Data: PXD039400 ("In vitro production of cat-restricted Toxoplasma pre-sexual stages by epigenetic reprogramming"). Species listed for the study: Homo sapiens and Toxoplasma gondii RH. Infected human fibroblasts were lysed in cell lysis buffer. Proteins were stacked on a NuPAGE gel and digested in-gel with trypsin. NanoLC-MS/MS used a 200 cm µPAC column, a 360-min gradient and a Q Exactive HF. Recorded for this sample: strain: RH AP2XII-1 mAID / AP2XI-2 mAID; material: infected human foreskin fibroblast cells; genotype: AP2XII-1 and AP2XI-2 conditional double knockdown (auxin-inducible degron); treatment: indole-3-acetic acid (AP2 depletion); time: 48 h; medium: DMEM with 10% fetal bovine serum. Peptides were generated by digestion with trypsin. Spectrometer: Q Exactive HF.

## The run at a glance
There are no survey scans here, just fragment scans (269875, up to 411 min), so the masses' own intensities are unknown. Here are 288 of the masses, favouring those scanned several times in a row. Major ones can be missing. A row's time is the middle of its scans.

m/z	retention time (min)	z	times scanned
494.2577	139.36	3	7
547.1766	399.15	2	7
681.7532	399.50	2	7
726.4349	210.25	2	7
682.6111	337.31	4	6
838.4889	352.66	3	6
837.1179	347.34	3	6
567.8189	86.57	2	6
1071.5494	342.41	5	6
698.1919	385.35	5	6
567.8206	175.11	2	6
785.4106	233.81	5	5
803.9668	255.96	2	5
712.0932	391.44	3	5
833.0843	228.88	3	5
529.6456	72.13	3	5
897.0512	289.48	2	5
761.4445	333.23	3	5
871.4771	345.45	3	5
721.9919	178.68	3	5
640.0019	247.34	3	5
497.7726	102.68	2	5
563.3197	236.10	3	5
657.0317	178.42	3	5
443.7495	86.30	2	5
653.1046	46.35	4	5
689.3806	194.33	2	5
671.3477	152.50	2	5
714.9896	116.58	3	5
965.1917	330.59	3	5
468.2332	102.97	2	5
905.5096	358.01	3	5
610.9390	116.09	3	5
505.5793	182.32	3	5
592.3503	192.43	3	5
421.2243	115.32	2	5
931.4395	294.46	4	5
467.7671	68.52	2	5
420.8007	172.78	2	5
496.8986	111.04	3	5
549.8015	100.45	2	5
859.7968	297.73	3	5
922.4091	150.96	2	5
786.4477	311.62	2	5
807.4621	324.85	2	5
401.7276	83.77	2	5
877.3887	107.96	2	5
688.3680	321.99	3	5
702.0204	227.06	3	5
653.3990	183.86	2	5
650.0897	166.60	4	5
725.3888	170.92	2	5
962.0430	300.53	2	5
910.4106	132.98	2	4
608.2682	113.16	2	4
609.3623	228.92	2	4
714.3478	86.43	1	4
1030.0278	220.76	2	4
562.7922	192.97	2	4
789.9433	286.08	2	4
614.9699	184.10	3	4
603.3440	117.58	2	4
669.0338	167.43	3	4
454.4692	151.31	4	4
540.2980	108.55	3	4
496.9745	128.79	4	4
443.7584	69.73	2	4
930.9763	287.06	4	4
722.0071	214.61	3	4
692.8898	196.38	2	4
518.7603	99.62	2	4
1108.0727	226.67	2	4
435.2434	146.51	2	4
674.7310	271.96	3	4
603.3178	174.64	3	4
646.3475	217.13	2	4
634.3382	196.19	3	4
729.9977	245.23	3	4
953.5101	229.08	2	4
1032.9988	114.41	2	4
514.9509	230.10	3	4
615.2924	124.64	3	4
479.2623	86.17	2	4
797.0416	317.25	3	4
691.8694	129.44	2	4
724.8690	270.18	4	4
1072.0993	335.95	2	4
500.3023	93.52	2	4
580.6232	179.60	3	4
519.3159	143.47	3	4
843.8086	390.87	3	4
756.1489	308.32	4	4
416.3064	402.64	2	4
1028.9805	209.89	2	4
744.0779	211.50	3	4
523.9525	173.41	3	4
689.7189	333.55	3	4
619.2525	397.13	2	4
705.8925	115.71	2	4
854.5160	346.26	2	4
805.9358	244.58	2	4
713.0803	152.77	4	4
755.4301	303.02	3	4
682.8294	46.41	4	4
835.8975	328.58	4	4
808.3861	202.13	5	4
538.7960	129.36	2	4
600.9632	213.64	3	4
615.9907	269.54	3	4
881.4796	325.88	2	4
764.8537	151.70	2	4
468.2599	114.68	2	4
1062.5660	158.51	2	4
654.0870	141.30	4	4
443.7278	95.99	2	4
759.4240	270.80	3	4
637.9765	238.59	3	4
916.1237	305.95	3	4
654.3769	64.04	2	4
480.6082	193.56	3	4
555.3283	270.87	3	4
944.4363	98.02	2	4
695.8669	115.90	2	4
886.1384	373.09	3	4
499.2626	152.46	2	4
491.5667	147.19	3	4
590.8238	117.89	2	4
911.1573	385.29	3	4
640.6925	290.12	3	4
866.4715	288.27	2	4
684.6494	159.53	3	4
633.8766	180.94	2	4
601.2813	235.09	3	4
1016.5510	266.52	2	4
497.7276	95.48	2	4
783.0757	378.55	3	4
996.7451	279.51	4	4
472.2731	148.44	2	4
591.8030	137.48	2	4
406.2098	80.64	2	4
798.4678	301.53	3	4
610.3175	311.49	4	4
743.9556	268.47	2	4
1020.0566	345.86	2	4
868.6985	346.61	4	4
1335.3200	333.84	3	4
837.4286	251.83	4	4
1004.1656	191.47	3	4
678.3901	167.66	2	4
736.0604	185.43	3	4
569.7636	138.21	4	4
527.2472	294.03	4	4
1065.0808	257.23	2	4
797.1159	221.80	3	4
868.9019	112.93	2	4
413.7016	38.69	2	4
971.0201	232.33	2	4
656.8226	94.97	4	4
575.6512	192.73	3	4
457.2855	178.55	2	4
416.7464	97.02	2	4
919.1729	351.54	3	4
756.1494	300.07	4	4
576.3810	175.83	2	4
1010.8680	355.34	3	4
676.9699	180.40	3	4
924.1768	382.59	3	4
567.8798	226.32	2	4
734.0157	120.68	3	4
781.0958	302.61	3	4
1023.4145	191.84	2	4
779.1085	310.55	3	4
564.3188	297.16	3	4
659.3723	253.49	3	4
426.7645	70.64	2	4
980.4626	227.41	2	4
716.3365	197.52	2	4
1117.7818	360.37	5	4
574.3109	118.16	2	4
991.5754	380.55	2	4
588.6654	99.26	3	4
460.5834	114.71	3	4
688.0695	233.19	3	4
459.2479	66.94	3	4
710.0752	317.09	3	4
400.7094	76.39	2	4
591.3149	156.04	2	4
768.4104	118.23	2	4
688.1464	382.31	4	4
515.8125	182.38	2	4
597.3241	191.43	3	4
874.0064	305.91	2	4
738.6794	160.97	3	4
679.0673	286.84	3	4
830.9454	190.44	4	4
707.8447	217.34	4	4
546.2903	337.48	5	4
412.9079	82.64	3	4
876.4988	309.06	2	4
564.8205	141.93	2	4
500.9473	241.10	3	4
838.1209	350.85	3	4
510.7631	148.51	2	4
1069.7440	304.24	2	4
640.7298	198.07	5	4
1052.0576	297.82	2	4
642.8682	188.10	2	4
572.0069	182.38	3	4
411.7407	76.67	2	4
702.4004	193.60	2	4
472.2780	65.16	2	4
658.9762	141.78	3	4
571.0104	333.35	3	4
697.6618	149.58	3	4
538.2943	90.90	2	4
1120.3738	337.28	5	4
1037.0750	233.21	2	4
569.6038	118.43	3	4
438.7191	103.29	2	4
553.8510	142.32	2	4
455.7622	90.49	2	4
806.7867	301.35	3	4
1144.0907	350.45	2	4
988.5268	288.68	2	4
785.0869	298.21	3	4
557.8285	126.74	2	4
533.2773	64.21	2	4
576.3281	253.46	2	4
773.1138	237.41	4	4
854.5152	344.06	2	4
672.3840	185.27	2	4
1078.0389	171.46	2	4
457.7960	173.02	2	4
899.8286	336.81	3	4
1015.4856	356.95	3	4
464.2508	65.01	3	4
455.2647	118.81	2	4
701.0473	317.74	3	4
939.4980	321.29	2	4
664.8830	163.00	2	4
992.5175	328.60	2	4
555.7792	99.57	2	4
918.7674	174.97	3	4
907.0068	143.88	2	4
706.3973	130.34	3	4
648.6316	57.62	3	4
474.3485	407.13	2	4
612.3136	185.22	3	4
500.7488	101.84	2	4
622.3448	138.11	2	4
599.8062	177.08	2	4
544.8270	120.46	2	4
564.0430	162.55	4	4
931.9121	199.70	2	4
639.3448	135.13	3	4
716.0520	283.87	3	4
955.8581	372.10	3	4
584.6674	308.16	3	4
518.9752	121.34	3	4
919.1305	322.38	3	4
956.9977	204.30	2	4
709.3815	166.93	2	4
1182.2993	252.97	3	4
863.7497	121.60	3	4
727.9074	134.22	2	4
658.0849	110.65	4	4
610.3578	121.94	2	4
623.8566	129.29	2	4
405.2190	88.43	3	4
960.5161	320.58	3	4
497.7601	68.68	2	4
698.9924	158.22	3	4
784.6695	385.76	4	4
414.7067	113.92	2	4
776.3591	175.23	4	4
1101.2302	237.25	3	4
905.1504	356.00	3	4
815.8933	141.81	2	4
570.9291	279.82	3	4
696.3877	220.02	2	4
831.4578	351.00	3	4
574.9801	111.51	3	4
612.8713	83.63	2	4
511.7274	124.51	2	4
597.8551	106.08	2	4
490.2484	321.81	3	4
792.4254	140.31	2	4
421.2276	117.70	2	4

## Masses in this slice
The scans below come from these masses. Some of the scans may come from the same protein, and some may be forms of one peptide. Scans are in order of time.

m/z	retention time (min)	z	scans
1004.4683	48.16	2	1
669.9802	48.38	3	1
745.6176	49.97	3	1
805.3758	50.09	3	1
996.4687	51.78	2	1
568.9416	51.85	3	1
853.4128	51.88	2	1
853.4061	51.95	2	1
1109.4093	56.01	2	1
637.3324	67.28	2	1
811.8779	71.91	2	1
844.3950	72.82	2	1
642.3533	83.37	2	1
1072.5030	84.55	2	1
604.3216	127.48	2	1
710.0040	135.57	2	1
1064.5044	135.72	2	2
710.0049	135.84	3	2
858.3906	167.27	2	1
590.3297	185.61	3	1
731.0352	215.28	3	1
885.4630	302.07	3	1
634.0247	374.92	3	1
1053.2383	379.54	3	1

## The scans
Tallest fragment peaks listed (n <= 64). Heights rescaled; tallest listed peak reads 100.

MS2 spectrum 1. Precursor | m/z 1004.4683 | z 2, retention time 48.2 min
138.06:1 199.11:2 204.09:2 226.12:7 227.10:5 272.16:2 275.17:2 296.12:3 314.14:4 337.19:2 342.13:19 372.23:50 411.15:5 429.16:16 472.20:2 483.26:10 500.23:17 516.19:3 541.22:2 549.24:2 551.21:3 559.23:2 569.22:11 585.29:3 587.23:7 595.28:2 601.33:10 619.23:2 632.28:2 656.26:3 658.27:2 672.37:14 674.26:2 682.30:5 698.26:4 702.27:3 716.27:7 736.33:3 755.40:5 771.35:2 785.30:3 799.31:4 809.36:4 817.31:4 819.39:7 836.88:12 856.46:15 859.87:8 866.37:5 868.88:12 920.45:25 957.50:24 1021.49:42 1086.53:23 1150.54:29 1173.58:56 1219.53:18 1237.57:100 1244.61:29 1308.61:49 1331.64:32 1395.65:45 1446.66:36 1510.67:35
Best match: LASPEDSASETTM[Oxidation]ATQPQK (0.99)
Fragment matches:
y(11)	1237.57
y(11)-CH4SO	1173.58
y(3)	372.23
y(12)	1308.61
y(13)	1395.65
y(9)	1021.49
y(14)	1510.67
y(13)-CH4SO	1331.64
y(12)-CH4SO	1244.61
y(10)	1150.54
y(8)	920.45
y(9)-CH4SO	957.50
PED internal	342.13
SPED internal	429.16
y(6)	672.37
y(16)++	868.88
y(16)-CH4SO++	836.88
y(4)-NH3	483.26
y(5)	601.33
y(16)-H2O++	859.87
PEDSAS internal	587.23
QP internal	226.12
y(7)	819.39
b(7)-H2O	682.30
y(7)-CH4SO	755.40
PE internal	227.10
SPE internal	314.14
SPE-H2O internal	296.12
PE-CO internal	199.11
b(8)	771.35
b(6)-H2O	595.28
b(3)	272.16
y(2)	275.17

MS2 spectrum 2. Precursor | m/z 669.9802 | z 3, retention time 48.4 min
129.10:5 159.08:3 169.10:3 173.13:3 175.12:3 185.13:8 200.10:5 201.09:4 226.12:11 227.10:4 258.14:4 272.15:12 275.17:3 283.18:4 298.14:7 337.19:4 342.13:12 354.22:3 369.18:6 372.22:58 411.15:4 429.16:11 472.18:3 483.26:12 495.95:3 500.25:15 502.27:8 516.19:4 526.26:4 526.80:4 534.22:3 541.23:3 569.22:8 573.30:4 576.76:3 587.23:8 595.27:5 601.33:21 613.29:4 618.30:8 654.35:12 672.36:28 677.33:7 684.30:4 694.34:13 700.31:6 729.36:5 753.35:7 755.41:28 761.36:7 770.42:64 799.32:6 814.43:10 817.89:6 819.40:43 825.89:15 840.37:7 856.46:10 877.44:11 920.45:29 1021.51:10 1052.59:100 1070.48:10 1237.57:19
The same neutral mass as scan 1, at another charge and at about the same time. Recurring here: that scan's y(2), y(3), y(5), y(6), y(7), y(8), y(9) and y(11).
Best match: LASPEDSASETTM[Oxidation]ATQPQK (0.99)
Fragment matches:
y(3)	372.22
y(7)	819.40
y(8)	920.45
y(7)-CH4SO	755.41
y(6)	672.36
y(5)	601.33
y(11)	1237.57
y(4)-NH3	483.26
PED internal	342.13
y(6)-H2O	654.35
SPED internal	429.16
b(11)-H2O	1070.48
y(9)	1021.51
y(8)-CH4SO	856.46
b(2)	185.13
PEDSAS internal	587.23
b(8)-H2O	753.35
b(9)-H2O	840.37
b(7)	700.31
y(1)-H2O	129.10
b(6)-H2O	595.27
b(6)	613.29
y(2)-NH3	258.14
y(2)	275.17

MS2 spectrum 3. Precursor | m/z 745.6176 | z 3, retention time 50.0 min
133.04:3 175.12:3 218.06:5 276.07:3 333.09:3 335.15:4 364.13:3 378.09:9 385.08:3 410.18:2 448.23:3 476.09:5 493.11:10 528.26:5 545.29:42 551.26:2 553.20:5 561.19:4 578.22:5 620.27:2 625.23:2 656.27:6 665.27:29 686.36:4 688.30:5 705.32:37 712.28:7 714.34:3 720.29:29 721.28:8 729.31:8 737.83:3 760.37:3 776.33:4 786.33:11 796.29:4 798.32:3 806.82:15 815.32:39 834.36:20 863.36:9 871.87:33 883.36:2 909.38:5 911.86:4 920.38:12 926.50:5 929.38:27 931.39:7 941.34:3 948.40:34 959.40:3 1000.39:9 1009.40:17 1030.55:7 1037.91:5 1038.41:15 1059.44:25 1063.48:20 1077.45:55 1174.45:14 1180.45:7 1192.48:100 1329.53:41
Best match: C[Carbamidomethyl]GC[Carbamidomethyl]DLGDQHDENEC[Carbamidomethyl]PIC[Carbamidomethyl]R (0.99)
Fragment matches:
y(9)	1192.48
y(8)	1077.45
y(4)	545.29
y(10)	1329.53
y(13)++	815.32
y(5)	705.32
y(7)	948.40
y(14)++	871.87
y(11)-H2O++	720.29
y(10)++	665.27
y(15)++	929.38
y(8)-H2O	1059.44
y(6)	834.36
y(16)++	1009.40
y(13)-NH3++	806.82
y(9)-H2O	1174.45
y(15)-H2O++	920.38
b(4)	493.11
y(14)-NH3++	863.36
b(3)	378.09
y(16)-H2O++	1000.39
y(11)++	729.31
y(10)-H2O++	656.27
y(4)-NH3	528.26
b(2)	218.06
y(17)++	1037.91
y(2)	335.15
a(1)	133.04
GC[Carbamidomethyl]D internal	333.09
y(3)	448.23
y(1)	175.12
C[Carbamidomethyl]D internal	276.07

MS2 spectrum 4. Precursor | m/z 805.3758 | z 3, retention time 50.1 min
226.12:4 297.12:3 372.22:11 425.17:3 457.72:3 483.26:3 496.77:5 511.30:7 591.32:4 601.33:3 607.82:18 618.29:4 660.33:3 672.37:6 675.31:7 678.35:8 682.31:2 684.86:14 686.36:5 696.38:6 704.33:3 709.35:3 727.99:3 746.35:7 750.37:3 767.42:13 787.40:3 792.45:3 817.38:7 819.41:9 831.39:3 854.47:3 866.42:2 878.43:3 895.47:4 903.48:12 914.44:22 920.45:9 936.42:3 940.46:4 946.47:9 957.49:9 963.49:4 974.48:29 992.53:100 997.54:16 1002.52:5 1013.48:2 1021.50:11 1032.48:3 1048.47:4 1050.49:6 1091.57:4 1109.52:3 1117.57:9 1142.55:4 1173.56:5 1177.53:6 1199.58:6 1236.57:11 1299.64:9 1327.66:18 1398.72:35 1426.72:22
Compared with scan 1, this peptide measures about 406.18 Da heavier. The peaks in common include that scan's y(3), y(5), y(6), y(7), y(8) and y(9). Shifted by that mass: scan 1's b(3) to 678.35 (b(6) here), b(8) to 1177.53 (b(11) here).
Best match: YDKLASPEDSASETTM[Oxidation]ATQPQK (0.90)
Fragment matches:
y(3)	372.22
y(9)	1021.50
y(7)	819.41
y(8)	920.45
b(6)	678.35
b(11)	1177.53
y(6)	672.37
b(5)	591.32
b(6)-H2O	660.33
y(5)	601.33
y(4)-NH3	483.26

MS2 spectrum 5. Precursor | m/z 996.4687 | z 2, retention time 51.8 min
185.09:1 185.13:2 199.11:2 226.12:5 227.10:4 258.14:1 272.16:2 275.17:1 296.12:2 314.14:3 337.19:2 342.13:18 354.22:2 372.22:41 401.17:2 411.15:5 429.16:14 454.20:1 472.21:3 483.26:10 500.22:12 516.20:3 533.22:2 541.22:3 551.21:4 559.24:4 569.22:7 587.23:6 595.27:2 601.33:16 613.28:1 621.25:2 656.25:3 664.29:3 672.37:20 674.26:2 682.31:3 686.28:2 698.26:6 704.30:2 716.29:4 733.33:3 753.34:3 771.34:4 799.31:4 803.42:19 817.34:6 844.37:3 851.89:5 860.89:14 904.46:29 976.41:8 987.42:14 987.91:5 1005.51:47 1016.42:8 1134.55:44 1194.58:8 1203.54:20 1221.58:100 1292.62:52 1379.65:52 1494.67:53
Against scan 2, this peptide measures about 16.00 Da lighter. Shared peaks include scan 2's b(2), b(6), y(2), y(3), y(5) and y(6). Moved by the same mass: scan 2's y(7) to 803.42, y(8) to 904.46, y(9) to 1005.51, y(11) to 1221.58.
Best match: LASPEDSASETTMATQPQK (0.99)
Fragment matches:
y(11)	1221.58
y(14)	1494.67
y(13)	1379.65
y(12)	1292.62
y(9)	1005.51
y(10)	1134.55
y(3)	372.22
y(8)	904.46
y(6)	672.37
y(7)	803.42
PED internal	342.13
y(5)	601.33
y(16)++	860.89
b(10)	987.42
SPED internal	429.16
y(4)-NH3	483.26
PEDSAS internal	587.23
QP internal	226.12
y(16)-H2O++	851.89
PE internal	227.10
SPE internal	314.14
b(8)-H2O	753.34
b(7)-H2O	682.31
b(2)	185.13
y(3)-H2O	354.22
SPE-H2O internal	296.12
PE-CO internal	199.11
b(3)	272.16
b(6)-H2O	595.27
b(6)	613.28
y(2)-NH3	258.14
y(2)	275.17
SP internal	185.09

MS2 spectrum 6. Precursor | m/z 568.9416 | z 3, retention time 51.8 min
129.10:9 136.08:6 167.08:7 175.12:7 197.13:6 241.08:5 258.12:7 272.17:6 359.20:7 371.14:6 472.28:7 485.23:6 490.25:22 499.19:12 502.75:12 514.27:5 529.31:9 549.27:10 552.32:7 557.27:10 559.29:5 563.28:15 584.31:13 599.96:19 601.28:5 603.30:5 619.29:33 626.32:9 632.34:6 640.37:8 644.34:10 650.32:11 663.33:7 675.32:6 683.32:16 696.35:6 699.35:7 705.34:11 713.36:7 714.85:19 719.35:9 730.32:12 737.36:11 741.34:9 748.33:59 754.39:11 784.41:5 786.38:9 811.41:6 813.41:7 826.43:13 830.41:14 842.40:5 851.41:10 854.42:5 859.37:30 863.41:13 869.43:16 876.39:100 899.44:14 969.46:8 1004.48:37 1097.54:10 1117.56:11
Best match: QMQEALKQEEMSPR (0.99)
Fragment matches:
y(7)	876.39
y(6)	748.33
y(8)	1004.48
y(5)	619.29
y(7)-NH3	859.37
y(4)	490.25
y(12)-NH3++	714.85
b(6)-H2O	683.32
y(8)++	502.75
b(4)-H2O	499.19
y(6)-H2O	730.32
y(9)	1117.56
y(11)-H2O++	650.32
y(1)	175.12
y(3)	359.20
b(7)-H2O	811.41
b(3)-NH3	371.14
y(2)	272.17
y(9)++	559.29
y(5)-H2O	601.28

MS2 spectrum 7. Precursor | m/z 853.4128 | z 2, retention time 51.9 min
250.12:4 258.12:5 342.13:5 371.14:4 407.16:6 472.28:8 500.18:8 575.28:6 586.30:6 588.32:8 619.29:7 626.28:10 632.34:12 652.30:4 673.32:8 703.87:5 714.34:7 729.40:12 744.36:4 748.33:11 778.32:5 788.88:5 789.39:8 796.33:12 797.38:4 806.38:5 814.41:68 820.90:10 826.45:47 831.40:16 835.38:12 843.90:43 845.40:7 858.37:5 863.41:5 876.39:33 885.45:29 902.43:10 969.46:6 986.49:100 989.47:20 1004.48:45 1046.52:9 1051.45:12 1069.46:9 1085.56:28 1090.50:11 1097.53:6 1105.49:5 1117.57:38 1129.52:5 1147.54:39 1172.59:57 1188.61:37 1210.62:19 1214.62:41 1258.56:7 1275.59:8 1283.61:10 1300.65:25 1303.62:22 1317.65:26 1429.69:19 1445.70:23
Best match: QMQEALKQEEMSPR selected as M+1 (0.99)
Fragment matches:
y(8)	1004.48
precursor-H2O++	843.90
y(9)	1117.57
y(10)	1188.61
y(7)	876.39
y(11)	1317.65
y(12)	1445.70
y(6)	748.33
b(4)-NH3	500.18
y(5)	619.29
y(10)-NH3++	586.30
y(7)-H2O	858.37
y(13)++	788.88
b(3)-NH3	371.14

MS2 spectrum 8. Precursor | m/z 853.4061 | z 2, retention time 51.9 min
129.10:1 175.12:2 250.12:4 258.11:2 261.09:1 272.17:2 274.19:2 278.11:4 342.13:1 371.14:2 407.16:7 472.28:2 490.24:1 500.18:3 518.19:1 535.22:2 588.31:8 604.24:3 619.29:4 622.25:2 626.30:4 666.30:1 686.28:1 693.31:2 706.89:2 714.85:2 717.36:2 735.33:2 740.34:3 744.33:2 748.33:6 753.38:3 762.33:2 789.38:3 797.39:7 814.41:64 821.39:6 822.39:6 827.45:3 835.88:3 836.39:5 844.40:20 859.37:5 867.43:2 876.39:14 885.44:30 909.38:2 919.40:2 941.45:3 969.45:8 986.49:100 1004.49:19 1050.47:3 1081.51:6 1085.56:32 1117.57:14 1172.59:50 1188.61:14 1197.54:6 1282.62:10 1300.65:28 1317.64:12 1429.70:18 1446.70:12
Relative to scan 6, the neutral mass is about 0.99 Da heavier. Shared peaks include scan 6's y(1), y(2), y(4), y(5), y(6), y(7), y(8) and y(9).
Best match: QMQ[Deamidated]EALKQEEMSPR (0.60) / Q[Deamidated]MQEALKQEEMSPR (0.30)
Fragment matches (first sequence):
precursor-H2O++	844.40
y(8)	1004.49
y(10)	1188.61
y(9)	1117.57
y(7)	876.39
y(11)	1317.64
y(12)	1446.70
y(6)	748.33
y(7)-NH3	859.37
y(5)	619.29
y(13)++	789.38
b(4)-H2O	500.18
b(8)-NH3	941.45
y(12)-H2O++	714.85
b(3)-H2O	371.14
y(1)	175.12
y(2)	272.17
y(4)	490.24
b(4)	518.19

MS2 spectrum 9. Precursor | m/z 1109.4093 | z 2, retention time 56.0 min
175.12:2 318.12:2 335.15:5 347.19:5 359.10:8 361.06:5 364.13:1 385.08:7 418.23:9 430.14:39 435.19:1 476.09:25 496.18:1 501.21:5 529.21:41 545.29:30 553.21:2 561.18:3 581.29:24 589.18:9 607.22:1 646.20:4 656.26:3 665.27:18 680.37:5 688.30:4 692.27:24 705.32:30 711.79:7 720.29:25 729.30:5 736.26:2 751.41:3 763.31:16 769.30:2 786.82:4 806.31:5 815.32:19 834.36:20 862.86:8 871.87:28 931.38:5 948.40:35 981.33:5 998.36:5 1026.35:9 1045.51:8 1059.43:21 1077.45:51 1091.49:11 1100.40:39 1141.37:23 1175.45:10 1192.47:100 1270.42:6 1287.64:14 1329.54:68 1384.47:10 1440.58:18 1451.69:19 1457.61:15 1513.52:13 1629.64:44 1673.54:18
Best match: no reliable match

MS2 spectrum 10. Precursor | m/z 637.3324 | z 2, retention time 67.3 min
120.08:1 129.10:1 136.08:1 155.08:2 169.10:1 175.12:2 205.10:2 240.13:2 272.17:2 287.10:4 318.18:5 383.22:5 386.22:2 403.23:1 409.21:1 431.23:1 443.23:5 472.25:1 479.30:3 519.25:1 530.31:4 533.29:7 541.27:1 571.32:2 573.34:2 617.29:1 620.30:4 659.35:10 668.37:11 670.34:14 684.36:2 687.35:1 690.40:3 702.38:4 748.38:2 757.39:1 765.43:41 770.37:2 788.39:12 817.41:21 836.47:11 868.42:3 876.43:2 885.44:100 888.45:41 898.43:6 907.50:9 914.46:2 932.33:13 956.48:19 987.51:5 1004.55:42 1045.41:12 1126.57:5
Best match: FGLAPEEVQQR (0.99)
Fragment matches:
y(7)	885.44
y(8)	956.48
y(6)	788.39
y(5)	659.35
b(3)	318.18
y(7)++	443.23
y(10)	1126.57
y(4)	530.31
y(7)-NH3	868.42
y(1)	175.12
b(2)	205.10
y(6)-H2O	770.37
y(3)	431.23
immonium F	120.08

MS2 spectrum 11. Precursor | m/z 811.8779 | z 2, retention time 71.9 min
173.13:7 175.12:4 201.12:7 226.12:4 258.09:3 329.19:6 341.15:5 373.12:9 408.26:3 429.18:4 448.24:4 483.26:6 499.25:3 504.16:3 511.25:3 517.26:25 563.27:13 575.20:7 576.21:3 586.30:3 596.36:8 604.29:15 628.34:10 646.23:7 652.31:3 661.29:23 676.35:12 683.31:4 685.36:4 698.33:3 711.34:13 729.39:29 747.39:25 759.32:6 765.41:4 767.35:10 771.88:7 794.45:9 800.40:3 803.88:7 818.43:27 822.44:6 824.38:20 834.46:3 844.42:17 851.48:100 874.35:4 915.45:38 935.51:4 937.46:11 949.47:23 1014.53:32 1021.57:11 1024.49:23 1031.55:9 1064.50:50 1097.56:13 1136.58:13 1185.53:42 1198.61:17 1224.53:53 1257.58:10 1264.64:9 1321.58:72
Best match: TVTPC[Carbamidomethyl]DMAAIDETAK (0.99)
Fragment matches:
y(12)	1321.58
y(11)	1224.53
y(10)	1064.50
y(8)	818.43
y(7)	747.39
y(12)++	661.29
y(9)	949.47
y(5)	563.27
y(6)	676.35
PC[Carbamidomethyl]D internal	373.12
a(2)	173.13
b(2)	201.12
PC[Carbamidomethyl]DMA internal	575.20
y(4)	448.24
PC[Carbamidomethyl]DM internal	504.16

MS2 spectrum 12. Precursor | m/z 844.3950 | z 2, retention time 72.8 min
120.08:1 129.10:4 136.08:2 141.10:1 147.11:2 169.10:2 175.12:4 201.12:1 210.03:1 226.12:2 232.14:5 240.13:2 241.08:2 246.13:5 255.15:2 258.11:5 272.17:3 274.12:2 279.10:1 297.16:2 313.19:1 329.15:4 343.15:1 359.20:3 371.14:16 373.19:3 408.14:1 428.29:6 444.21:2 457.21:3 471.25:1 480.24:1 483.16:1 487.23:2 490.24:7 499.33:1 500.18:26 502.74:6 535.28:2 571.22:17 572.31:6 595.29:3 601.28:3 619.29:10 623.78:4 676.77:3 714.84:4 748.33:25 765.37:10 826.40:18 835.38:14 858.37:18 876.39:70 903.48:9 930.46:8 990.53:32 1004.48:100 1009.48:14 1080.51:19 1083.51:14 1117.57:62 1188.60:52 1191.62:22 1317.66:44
Compared with scan 6, this peptide measures about 17.03 Da lighter. The peaks in common include scan 6's y(3), y(4), y(5), y(6), y(7), y(8), y(8)++ and y(9).
Best match: [Gln->pyro-Glu]-QMQEALKQEEMSPR (0.99)
Fragment matches:
y(8)	1004.48
y(7)	876.39
y(9)	1117.57
y(10)	1188.60
y(11)	1317.66
b(4)	500.18
y(6)	748.33
y(7)-H2O	858.37
b(5)	571.22
b(3)	371.14
y(5)	619.29
y(4)	490.24
y(8)++	502.74
QE internal	258.11
y(1)	175.12
y(12)-NH3++	714.84
QEA internal	329.15
y(3)	359.20
y(2)	272.17
y(5)-H2O	601.28
y(2)-NH3	255.15
b(4)-NH3	483.16
a(3)	343.15

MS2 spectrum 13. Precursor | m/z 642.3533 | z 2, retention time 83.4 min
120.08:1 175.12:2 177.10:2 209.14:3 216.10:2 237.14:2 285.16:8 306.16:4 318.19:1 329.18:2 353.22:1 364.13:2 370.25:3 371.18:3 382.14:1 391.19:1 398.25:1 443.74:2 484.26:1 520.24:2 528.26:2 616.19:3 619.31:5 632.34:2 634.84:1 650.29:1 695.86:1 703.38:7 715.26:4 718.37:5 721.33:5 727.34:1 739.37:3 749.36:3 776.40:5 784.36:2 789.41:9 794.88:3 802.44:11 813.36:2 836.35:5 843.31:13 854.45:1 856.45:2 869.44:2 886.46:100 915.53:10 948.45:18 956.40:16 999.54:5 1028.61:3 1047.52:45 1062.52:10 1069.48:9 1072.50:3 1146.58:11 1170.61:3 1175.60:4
Best match: LGNLPAVVESER (0.99)
Fragment matches:
y(8)	886.46
y(7)	789.41
b(3)	285.16
y(6)	718.37
y(5)	619.31
y(9)	999.54
y(11)	1170.61
a(4)	370.25
y(8)++	443.74
y(1)	175.12
y(4)	520.24
y(8)-NH3	869.44
y(3)	391.19
b(4)	398.25

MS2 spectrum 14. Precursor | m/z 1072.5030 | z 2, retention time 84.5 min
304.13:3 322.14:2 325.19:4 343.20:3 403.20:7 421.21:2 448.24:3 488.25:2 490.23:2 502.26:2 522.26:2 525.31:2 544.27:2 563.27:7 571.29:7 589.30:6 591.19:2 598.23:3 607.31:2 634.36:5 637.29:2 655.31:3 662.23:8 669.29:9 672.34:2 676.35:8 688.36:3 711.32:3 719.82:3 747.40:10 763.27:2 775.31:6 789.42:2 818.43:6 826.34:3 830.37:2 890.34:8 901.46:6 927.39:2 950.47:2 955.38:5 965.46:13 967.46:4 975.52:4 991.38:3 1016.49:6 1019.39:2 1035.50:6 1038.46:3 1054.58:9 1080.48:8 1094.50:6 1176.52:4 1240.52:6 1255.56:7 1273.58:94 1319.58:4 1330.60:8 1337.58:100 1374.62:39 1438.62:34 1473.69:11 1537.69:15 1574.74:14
Compared with scan 11, this peptide measures about 521.25 Da heavier. Shared peaks include scan 11's y(4), y(5), y(6), y(7) and y(8).
Best match: SVVGYTVTPC[Carbamidomethyl]DM[Oxidation]AAIDETAK (0.99)
Fragment matches:
y(12)	1337.58
y(12)-CH4SO	1273.58
y(13)-CH4SO	1374.62
y(13)	1438.62
y(14)	1537.69
y(15)-CH4SO	1574.74
y(9)	965.46
y(14)-CH4SO	1473.69
y(7)	747.40
y(12)++	669.29
y(6)	676.35
PC[Carbamidomethyl]DM[Oxidation]AA internal	662.23
y(10)	1080.48
y(5)	563.27
M[Oxidation]AAI internal	403.20
y(8)	818.43
b(6)-H2O	589.30
y(11)	1240.52
y(10)-CH4SO	1016.49
y(11)-CH4SO	1176.52
y(12)-H2O	1319.58
b(4)-H2O	325.19
y(4)	448.24
GYT-H2O internal	304.13
y(13)++	719.82
b(4)	343.20
b(7)-H2O	688.36
b(5)-H2O	488.25
VGYT internal	421.21
b(6)	607.31
GYT internal	322.14
b(8)-H2O	789.42
PC[Carbamidomethyl]DM[Oxidation]A internal	591.19
y(12)-CH4SO++	637.29

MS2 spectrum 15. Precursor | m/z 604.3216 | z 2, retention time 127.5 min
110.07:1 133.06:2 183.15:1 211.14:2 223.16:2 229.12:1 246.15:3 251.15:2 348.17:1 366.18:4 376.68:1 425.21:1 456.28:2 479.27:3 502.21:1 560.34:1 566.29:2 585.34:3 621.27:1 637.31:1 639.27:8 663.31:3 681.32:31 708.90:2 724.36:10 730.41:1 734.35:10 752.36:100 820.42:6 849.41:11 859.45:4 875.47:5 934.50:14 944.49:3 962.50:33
Best match: HIDLSDAPLLN (0.99)
Fragment matches:
b(7)	752.36
b(9)	962.50
b(6)	681.32
a(9)	934.50
b(8)	849.41
a(7)	724.36
b(7)-H2O	734.35
b(3)	366.18
b(9)-H2O	944.49
b(4)	479.27
y(2)	246.15
b(6)-H2O	663.31
a(2)	223.16
y(1)	133.06
b(2)	251.15
b(5)	566.29
PL internal	211.14
y(4)	456.28
PL-CO internal	183.15
b(7)++	376.68
b(8)++	425.21
b(3)-H2O	348.17
y(2)-NH3	229.12
immonium H	110.07

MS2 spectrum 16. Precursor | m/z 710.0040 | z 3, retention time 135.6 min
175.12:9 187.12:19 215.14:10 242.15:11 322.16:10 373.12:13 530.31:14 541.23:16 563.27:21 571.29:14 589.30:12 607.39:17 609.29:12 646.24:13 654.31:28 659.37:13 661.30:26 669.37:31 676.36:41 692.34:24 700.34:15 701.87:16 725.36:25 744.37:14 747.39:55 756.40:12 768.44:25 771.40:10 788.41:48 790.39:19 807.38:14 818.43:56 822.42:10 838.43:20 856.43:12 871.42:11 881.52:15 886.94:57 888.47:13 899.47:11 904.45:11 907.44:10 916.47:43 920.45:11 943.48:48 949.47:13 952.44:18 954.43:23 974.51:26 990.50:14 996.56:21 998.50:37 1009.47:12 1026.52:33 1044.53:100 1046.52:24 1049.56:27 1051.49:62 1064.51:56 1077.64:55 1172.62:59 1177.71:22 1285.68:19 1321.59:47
Compared with scan 14, this peptide measures about 16.00 Da lighter. Shared peaks include scan 14's y(5), y(6), y(7) and y(8). Shifted by that mass, divided by the ion's charge: that scan's y(9) to 949.47, y(12) to 1321.59, y(12)++ to 661.30.
Best match: SVVGYTVTPC[Carbamidomethyl]DMAAIDETAK (0.90)
Fragment matches:
y(8)	818.43
b(10)	1064.51
y(7)	747.39
y(12)	1321.59
y(6)	676.36
y(12)++	661.30
y(5)	563.27
PC[Carbamidomethyl]D internal	373.12
PC[Carbamidomethyl]DMAA internal	646.24
y(9)	949.47
b(6)-H2O	589.30

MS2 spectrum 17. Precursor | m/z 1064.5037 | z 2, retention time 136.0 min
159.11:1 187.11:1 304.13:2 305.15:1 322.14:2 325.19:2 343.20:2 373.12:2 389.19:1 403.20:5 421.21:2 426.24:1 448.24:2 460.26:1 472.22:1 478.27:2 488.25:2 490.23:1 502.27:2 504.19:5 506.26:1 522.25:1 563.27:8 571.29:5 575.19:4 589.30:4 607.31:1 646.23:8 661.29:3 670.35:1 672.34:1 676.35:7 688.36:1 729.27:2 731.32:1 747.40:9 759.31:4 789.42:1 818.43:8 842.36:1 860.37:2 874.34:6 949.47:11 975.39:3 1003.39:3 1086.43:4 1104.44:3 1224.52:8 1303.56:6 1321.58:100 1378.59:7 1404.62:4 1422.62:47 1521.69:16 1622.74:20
Same neutral mass as scan 16, at another charge and at about the same time. Recurring here: scan 16's y(5), y(6), y(7), y(8), y(9), y(12) and y(12)++.
Best match: SVVGYTVTPC[Carbamidomethyl]DMAAIDETAK (0.99)
Fragment matches:
y(12)	1321.58
y(13)	1422.62
y(15)	1622.74
y(14)	1521.69
y(9)	949.47
y(7)	747.40
y(8)	818.43
y(11)	1224.52
PC[Carbamidomethyl]DMAA internal	646.23
y(5)	563.27
y(6)	676.35
y(12)-H2O	1303.56
y(13)-H2O	1404.62
b(6)-H2O	589.30
PC[Carbamidomethyl]DMA internal	575.19
y(12)++	661.29
PC[Carbamidomethyl]D internal	373.12
GYT-H2O internal	304.13
y(4)	448.24
b(4)-H2O	325.19
b(4)	343.20
b(5)-H2O	488.25
VGYT internal	421.21
GYT internal	322.14
a(5)	478.27
b(8)-H2O	789.42
b(2)	187.11
b(6)	607.31
a(2)	159.11
b(7)-H2O	688.36
b(5)	506.26

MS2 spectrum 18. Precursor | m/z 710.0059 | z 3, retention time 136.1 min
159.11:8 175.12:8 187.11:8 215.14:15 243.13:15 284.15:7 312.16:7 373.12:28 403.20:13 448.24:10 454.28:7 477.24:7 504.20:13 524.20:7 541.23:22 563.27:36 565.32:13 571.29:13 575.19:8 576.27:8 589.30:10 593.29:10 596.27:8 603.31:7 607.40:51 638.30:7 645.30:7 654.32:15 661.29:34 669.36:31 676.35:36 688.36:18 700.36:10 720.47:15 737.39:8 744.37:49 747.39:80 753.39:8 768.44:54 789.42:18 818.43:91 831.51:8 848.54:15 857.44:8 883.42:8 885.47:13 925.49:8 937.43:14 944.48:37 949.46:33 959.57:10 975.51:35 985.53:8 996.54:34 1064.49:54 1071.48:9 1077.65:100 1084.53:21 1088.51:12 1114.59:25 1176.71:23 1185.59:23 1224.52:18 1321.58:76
The same neutral mass as scan 17, at another charge and at about the same time. Shared peaks include that scan's y(5), y(6), y(7), y(8), y(9), y(11), y(12) and y(12)++.
Best match: SVVGYTVTPC[Carbamidomethyl]DMAAIDETAK (0.99)
Fragment matches:
y(8)	818.43
y(7)	747.39
y(12)	1321.58
y(5)	563.27
y(6)	676.35
y(12)++	661.29
y(9)	949.46
PC[Carbamidomethyl]D internal	373.12
y(11)	1224.52
b(8)-H2O	789.42
b(7)-H2O	688.36
y(4)	448.24
b(6)-H2O	589.30
a(2)	159.11
PC[Carbamidomethyl]DMA internal	575.19
b(2)	187.11

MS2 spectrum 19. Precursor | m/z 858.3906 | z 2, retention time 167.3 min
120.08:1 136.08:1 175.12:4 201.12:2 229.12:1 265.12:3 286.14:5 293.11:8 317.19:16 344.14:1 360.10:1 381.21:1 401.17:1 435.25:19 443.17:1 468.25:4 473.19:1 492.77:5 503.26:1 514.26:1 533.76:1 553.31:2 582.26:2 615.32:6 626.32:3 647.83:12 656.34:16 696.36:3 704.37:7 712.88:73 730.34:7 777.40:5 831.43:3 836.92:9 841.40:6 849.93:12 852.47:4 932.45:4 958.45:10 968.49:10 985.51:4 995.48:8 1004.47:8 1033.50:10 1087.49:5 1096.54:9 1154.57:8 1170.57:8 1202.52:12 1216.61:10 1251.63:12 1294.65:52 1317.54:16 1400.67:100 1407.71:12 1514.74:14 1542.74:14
Best match: IGDLDDEVEDFSFSK (0.90)
Fragment matches:
y(11)	1317.54
y(10)	1202.52
y(8)	958.45
y(6)	730.34
y(5)	615.32
b(3)	286.14
y(9)	1087.49
y(4)	468.25
y(3)	381.21
immonium F	120.08
b(5)	514.26

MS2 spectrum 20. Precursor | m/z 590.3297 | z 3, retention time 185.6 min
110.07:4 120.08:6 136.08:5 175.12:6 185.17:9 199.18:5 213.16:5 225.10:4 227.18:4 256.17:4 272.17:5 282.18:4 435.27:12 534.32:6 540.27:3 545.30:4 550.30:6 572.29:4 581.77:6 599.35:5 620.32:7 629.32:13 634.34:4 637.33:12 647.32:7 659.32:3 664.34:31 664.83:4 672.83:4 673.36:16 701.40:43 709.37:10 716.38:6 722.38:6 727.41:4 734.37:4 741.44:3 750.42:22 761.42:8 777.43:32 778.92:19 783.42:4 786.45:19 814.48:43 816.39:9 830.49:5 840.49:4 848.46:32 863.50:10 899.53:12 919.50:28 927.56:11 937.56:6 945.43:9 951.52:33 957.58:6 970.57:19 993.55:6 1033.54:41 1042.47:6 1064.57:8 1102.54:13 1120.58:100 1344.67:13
Best match: VLLVSHSNAALNDLFR (0.99)
Fragment matches:
y(10)	1120.58
y(9)	1033.54
y(7)	848.46
y(6)	777.43
y(5)	664.34
y(8)	919.50
y(14)++	778.92
y(11)++	629.32
y(12)	1344.67
y(3)	435.27
a(2)	185.17
y(11)-H2O++	620.32
y(5)-NH3	647.32
immonium F	120.08
y(1)	175.12
y(4)	550.30
b(2)	213.16
LL-CO internal	199.18
AAL internal	256.17
y(12)++	672.83
immonium H	110.07
SH internal	225.10
LL internal	227.18

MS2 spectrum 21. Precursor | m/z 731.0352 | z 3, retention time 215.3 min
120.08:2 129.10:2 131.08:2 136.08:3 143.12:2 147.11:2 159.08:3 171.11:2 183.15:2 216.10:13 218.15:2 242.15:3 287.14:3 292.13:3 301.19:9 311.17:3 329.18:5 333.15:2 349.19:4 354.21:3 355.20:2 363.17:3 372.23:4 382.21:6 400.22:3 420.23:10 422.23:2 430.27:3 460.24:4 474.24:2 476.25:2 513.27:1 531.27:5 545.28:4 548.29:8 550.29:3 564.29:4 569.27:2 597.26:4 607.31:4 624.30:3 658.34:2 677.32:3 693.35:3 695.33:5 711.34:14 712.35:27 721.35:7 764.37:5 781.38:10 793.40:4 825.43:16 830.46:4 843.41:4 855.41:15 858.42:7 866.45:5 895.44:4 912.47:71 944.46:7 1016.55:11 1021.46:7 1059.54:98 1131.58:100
Best match: TDTAAHLAYLLYHNFPSEK (0.90)
Fragment matches:
b(8)	781.38
y(6)	721.35
b(9)	944.46
y(7)	858.42
y(14)++	866.45
y(5)	607.31
y(4)	460.24
b(6)	597.26
immonium Y	136.08
b(12)-H2O++	658.34
immonium F	120.08
y(1)-H2O	129.10
a(6)	569.27
y(1)	147.11
Further peaks fit a co-eluting peptide: GFQIWTDLAPSVK (2+, m/z 731.39): b(3) 333.15, y(4) 430.27, y(8) 830.46, y(9) 1016.55

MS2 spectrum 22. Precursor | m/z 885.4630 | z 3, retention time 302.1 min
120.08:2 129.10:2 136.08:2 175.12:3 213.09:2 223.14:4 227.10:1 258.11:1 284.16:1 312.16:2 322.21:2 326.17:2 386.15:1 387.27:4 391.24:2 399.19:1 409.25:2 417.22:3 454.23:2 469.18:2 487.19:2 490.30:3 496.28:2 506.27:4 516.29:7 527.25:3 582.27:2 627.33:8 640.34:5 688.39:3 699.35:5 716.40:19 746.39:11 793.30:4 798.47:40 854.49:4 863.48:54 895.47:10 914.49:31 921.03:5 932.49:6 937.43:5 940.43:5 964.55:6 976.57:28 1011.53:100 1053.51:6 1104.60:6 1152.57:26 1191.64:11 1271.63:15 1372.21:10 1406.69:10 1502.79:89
Best match: QEPVPAGC[Carbamidomethyl]TLVPDVSQLFTVVQNR (0.99)
Fragment matches:
y(13)	1502.79
y(7)	863.48
y(8)	976.57
b(11)	1152.57
y(6)	716.40
y(10)	1191.64
y(4)	516.29
b(10)	1053.51
y(9)	1104.60
b(9)	940.43
PDVSQ internal	527.25
y(3)	417.22
y(1)	175.12
VPD internal	312.16
immonium F	120.08
EPV internal	326.17
PVPAGC[Carbamidomethyl] internal	582.27
b(4)	454.23
PD internal	213.09
PAGC[Carbamidomethyl]T internal	487.19
PDVS internal	399.19
EP internal	227.10
PAGC[Carbamidomethyl] internal	386.15
b(2)	258.11

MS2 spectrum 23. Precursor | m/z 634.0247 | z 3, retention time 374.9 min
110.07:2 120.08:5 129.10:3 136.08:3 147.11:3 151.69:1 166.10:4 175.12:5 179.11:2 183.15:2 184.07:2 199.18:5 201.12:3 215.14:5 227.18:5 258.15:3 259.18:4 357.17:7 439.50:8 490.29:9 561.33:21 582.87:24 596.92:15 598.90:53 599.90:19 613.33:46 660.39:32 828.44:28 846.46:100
Best match: LLETLEELLGEVATIEK (0.90)
Fragment matches:
y(8)	846.46
y(6)	660.39
b(7)	828.44
y(5)	561.33
y(4)	490.29
a(2)	199.18
b(2)	227.18
TL internal	215.14
y(2)-H2O	258.15
y(1)-H2O	129.10
y(1)	147.11

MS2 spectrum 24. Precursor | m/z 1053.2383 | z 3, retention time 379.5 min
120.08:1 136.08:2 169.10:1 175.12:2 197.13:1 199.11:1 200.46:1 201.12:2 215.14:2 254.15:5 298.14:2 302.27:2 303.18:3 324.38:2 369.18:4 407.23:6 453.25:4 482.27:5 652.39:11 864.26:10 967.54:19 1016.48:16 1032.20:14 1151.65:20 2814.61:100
Best match: LTGYPAEAISILTTYNGQLALISDVLHQR (0.60)
Fragment matches:
y(10)	1151.65
y(8)	967.54
y(5)	652.39
b(3)-H2O	254.15
PAEA internal	369.18
y(2)	303.18
b(2)	215.14
PAE internal	298.14
y(1)	175.12
immonium Y	136.08
b(2)-H2O	197.13

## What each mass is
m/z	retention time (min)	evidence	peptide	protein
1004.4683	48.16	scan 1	LASPEDSASETTM[Oxidation]ATQPQK	GAP45 (A0A0F7V9A2)
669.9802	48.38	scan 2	LASPEDSASETTM[Oxidation]ATQPQK	GAP45 (A0A0F7V9A2)
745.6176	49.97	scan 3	C[Carbamidomethyl]GC[Carbamidomethyl]DLGDQHDENEC[Carbamidomethyl]PIC[Carbamidomethyl]R	GAP45 (A0A0F7V9A2)
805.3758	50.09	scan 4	YDKLASPEDSASETTM[Oxidation]ATQPQK	GAP45 (A0A0F7V9A2)
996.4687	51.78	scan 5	LASPEDSASETTMATQPQK	GAP45 (A0A0F7V9A2)
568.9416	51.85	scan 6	QMQEALKQEEMSPR	GAP45 (A0A0F7V9A2)
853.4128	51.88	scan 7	QMQEALKQEEMSPR selected as M+1	GAP45 (A0A0F7V9A2)
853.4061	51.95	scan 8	QMQ[Deamidated]EALKQEEMSPR (uncertain)	GAP45 (A0A0F7V9A2)
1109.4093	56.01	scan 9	no label	-
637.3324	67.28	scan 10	FGLAPEEVQQR	Syntaxin 6, n-terminal protein (B9Q2S3)
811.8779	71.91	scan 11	TVTPC[Carbamidomethyl]DMAAIDETAK	GAP45 (A0A0F7V9A2)
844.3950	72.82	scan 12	[Gln->pyro-Glu]-QMQEALKQEEMSPR	GAP45 (A0A0F7V9A2)
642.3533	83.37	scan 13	LGNLPAVVESER	Putative aquarius (A0A7J6JYH6)
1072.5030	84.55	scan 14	SVVGYTVTPC[Carbamidomethyl]DM[Oxidation]AAIDETAK	GAP45 (A0A0F7V9A2)
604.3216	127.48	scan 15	HIDLSDAPLLN	GAP45 (A0A0F7V9A2)
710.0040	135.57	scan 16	SVVGYTVTPC[Carbamidomethyl]DMAAIDETAK	GAP45 (A0A0F7V9A2)
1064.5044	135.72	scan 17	SVVGYTVTPC[Carbamidomethyl]DMAAIDETAK	GAP45 (A0A0F7V9A2)
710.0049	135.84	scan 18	SVVGYTVTPC[Carbamidomethyl]DMAAIDETAK	GAP45 (A0A0F7V9A2)
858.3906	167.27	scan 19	IGDLDDEVEDFSFSK	Putative aquarius (A0A7J6JYH6)
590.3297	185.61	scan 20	VLLVSHSNAALNDLFR	Putative aquarius (A0A7J6JYH6)
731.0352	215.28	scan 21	TDTAAHLAYLLYHNFPSEK	Putative aquarius (A0A7J6JYH6)
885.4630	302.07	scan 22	QEPVPAGC[Carbamidomethyl]TLVPDVSQLFTVVQNR	Putative aquarius (A0A7J6JYH6)
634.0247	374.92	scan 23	LLETLEELLGEVATIEK	Syntaxin 6, n-terminal protein (B9Q2S3)
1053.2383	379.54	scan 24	LTGYPAEAISILTTYNGQLALISDVLHQR (uncertain)	Putative aquarius (A0A7J6JYH6), if the peptide is right

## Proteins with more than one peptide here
- Scans 1, 2, 3, 4, 5, 6, 7, 8, 11, 12, 14, 15, 16, 17 and 18: 7 peptides of GAP45 (BN1205_064420, A0A0F7V9A2, Toxoplasma gondii). These scans cover residues 142-155, 158-179, 192-211 and 217-245 of its 245 residues.
- Scans 10 and 23: 2 peptides of Syntaxin 6, n-terminal protein (BN1205_007550, B9Q2S3, Toxoplasma gondii). These scans cover residues 55-71 and 83-93 of its 237 residues.
- Scans 13, 19, 20, 21 and 22: 5 peptides of Putative aquarius (TGRH88_053420, A0A7J6JYH6, Toxoplasma gondii). These scans cover residues 1233-1267, 1301-1315, 1665-1676 and 1865-1888 of its 2259 residues. Scan 24 may belong here too.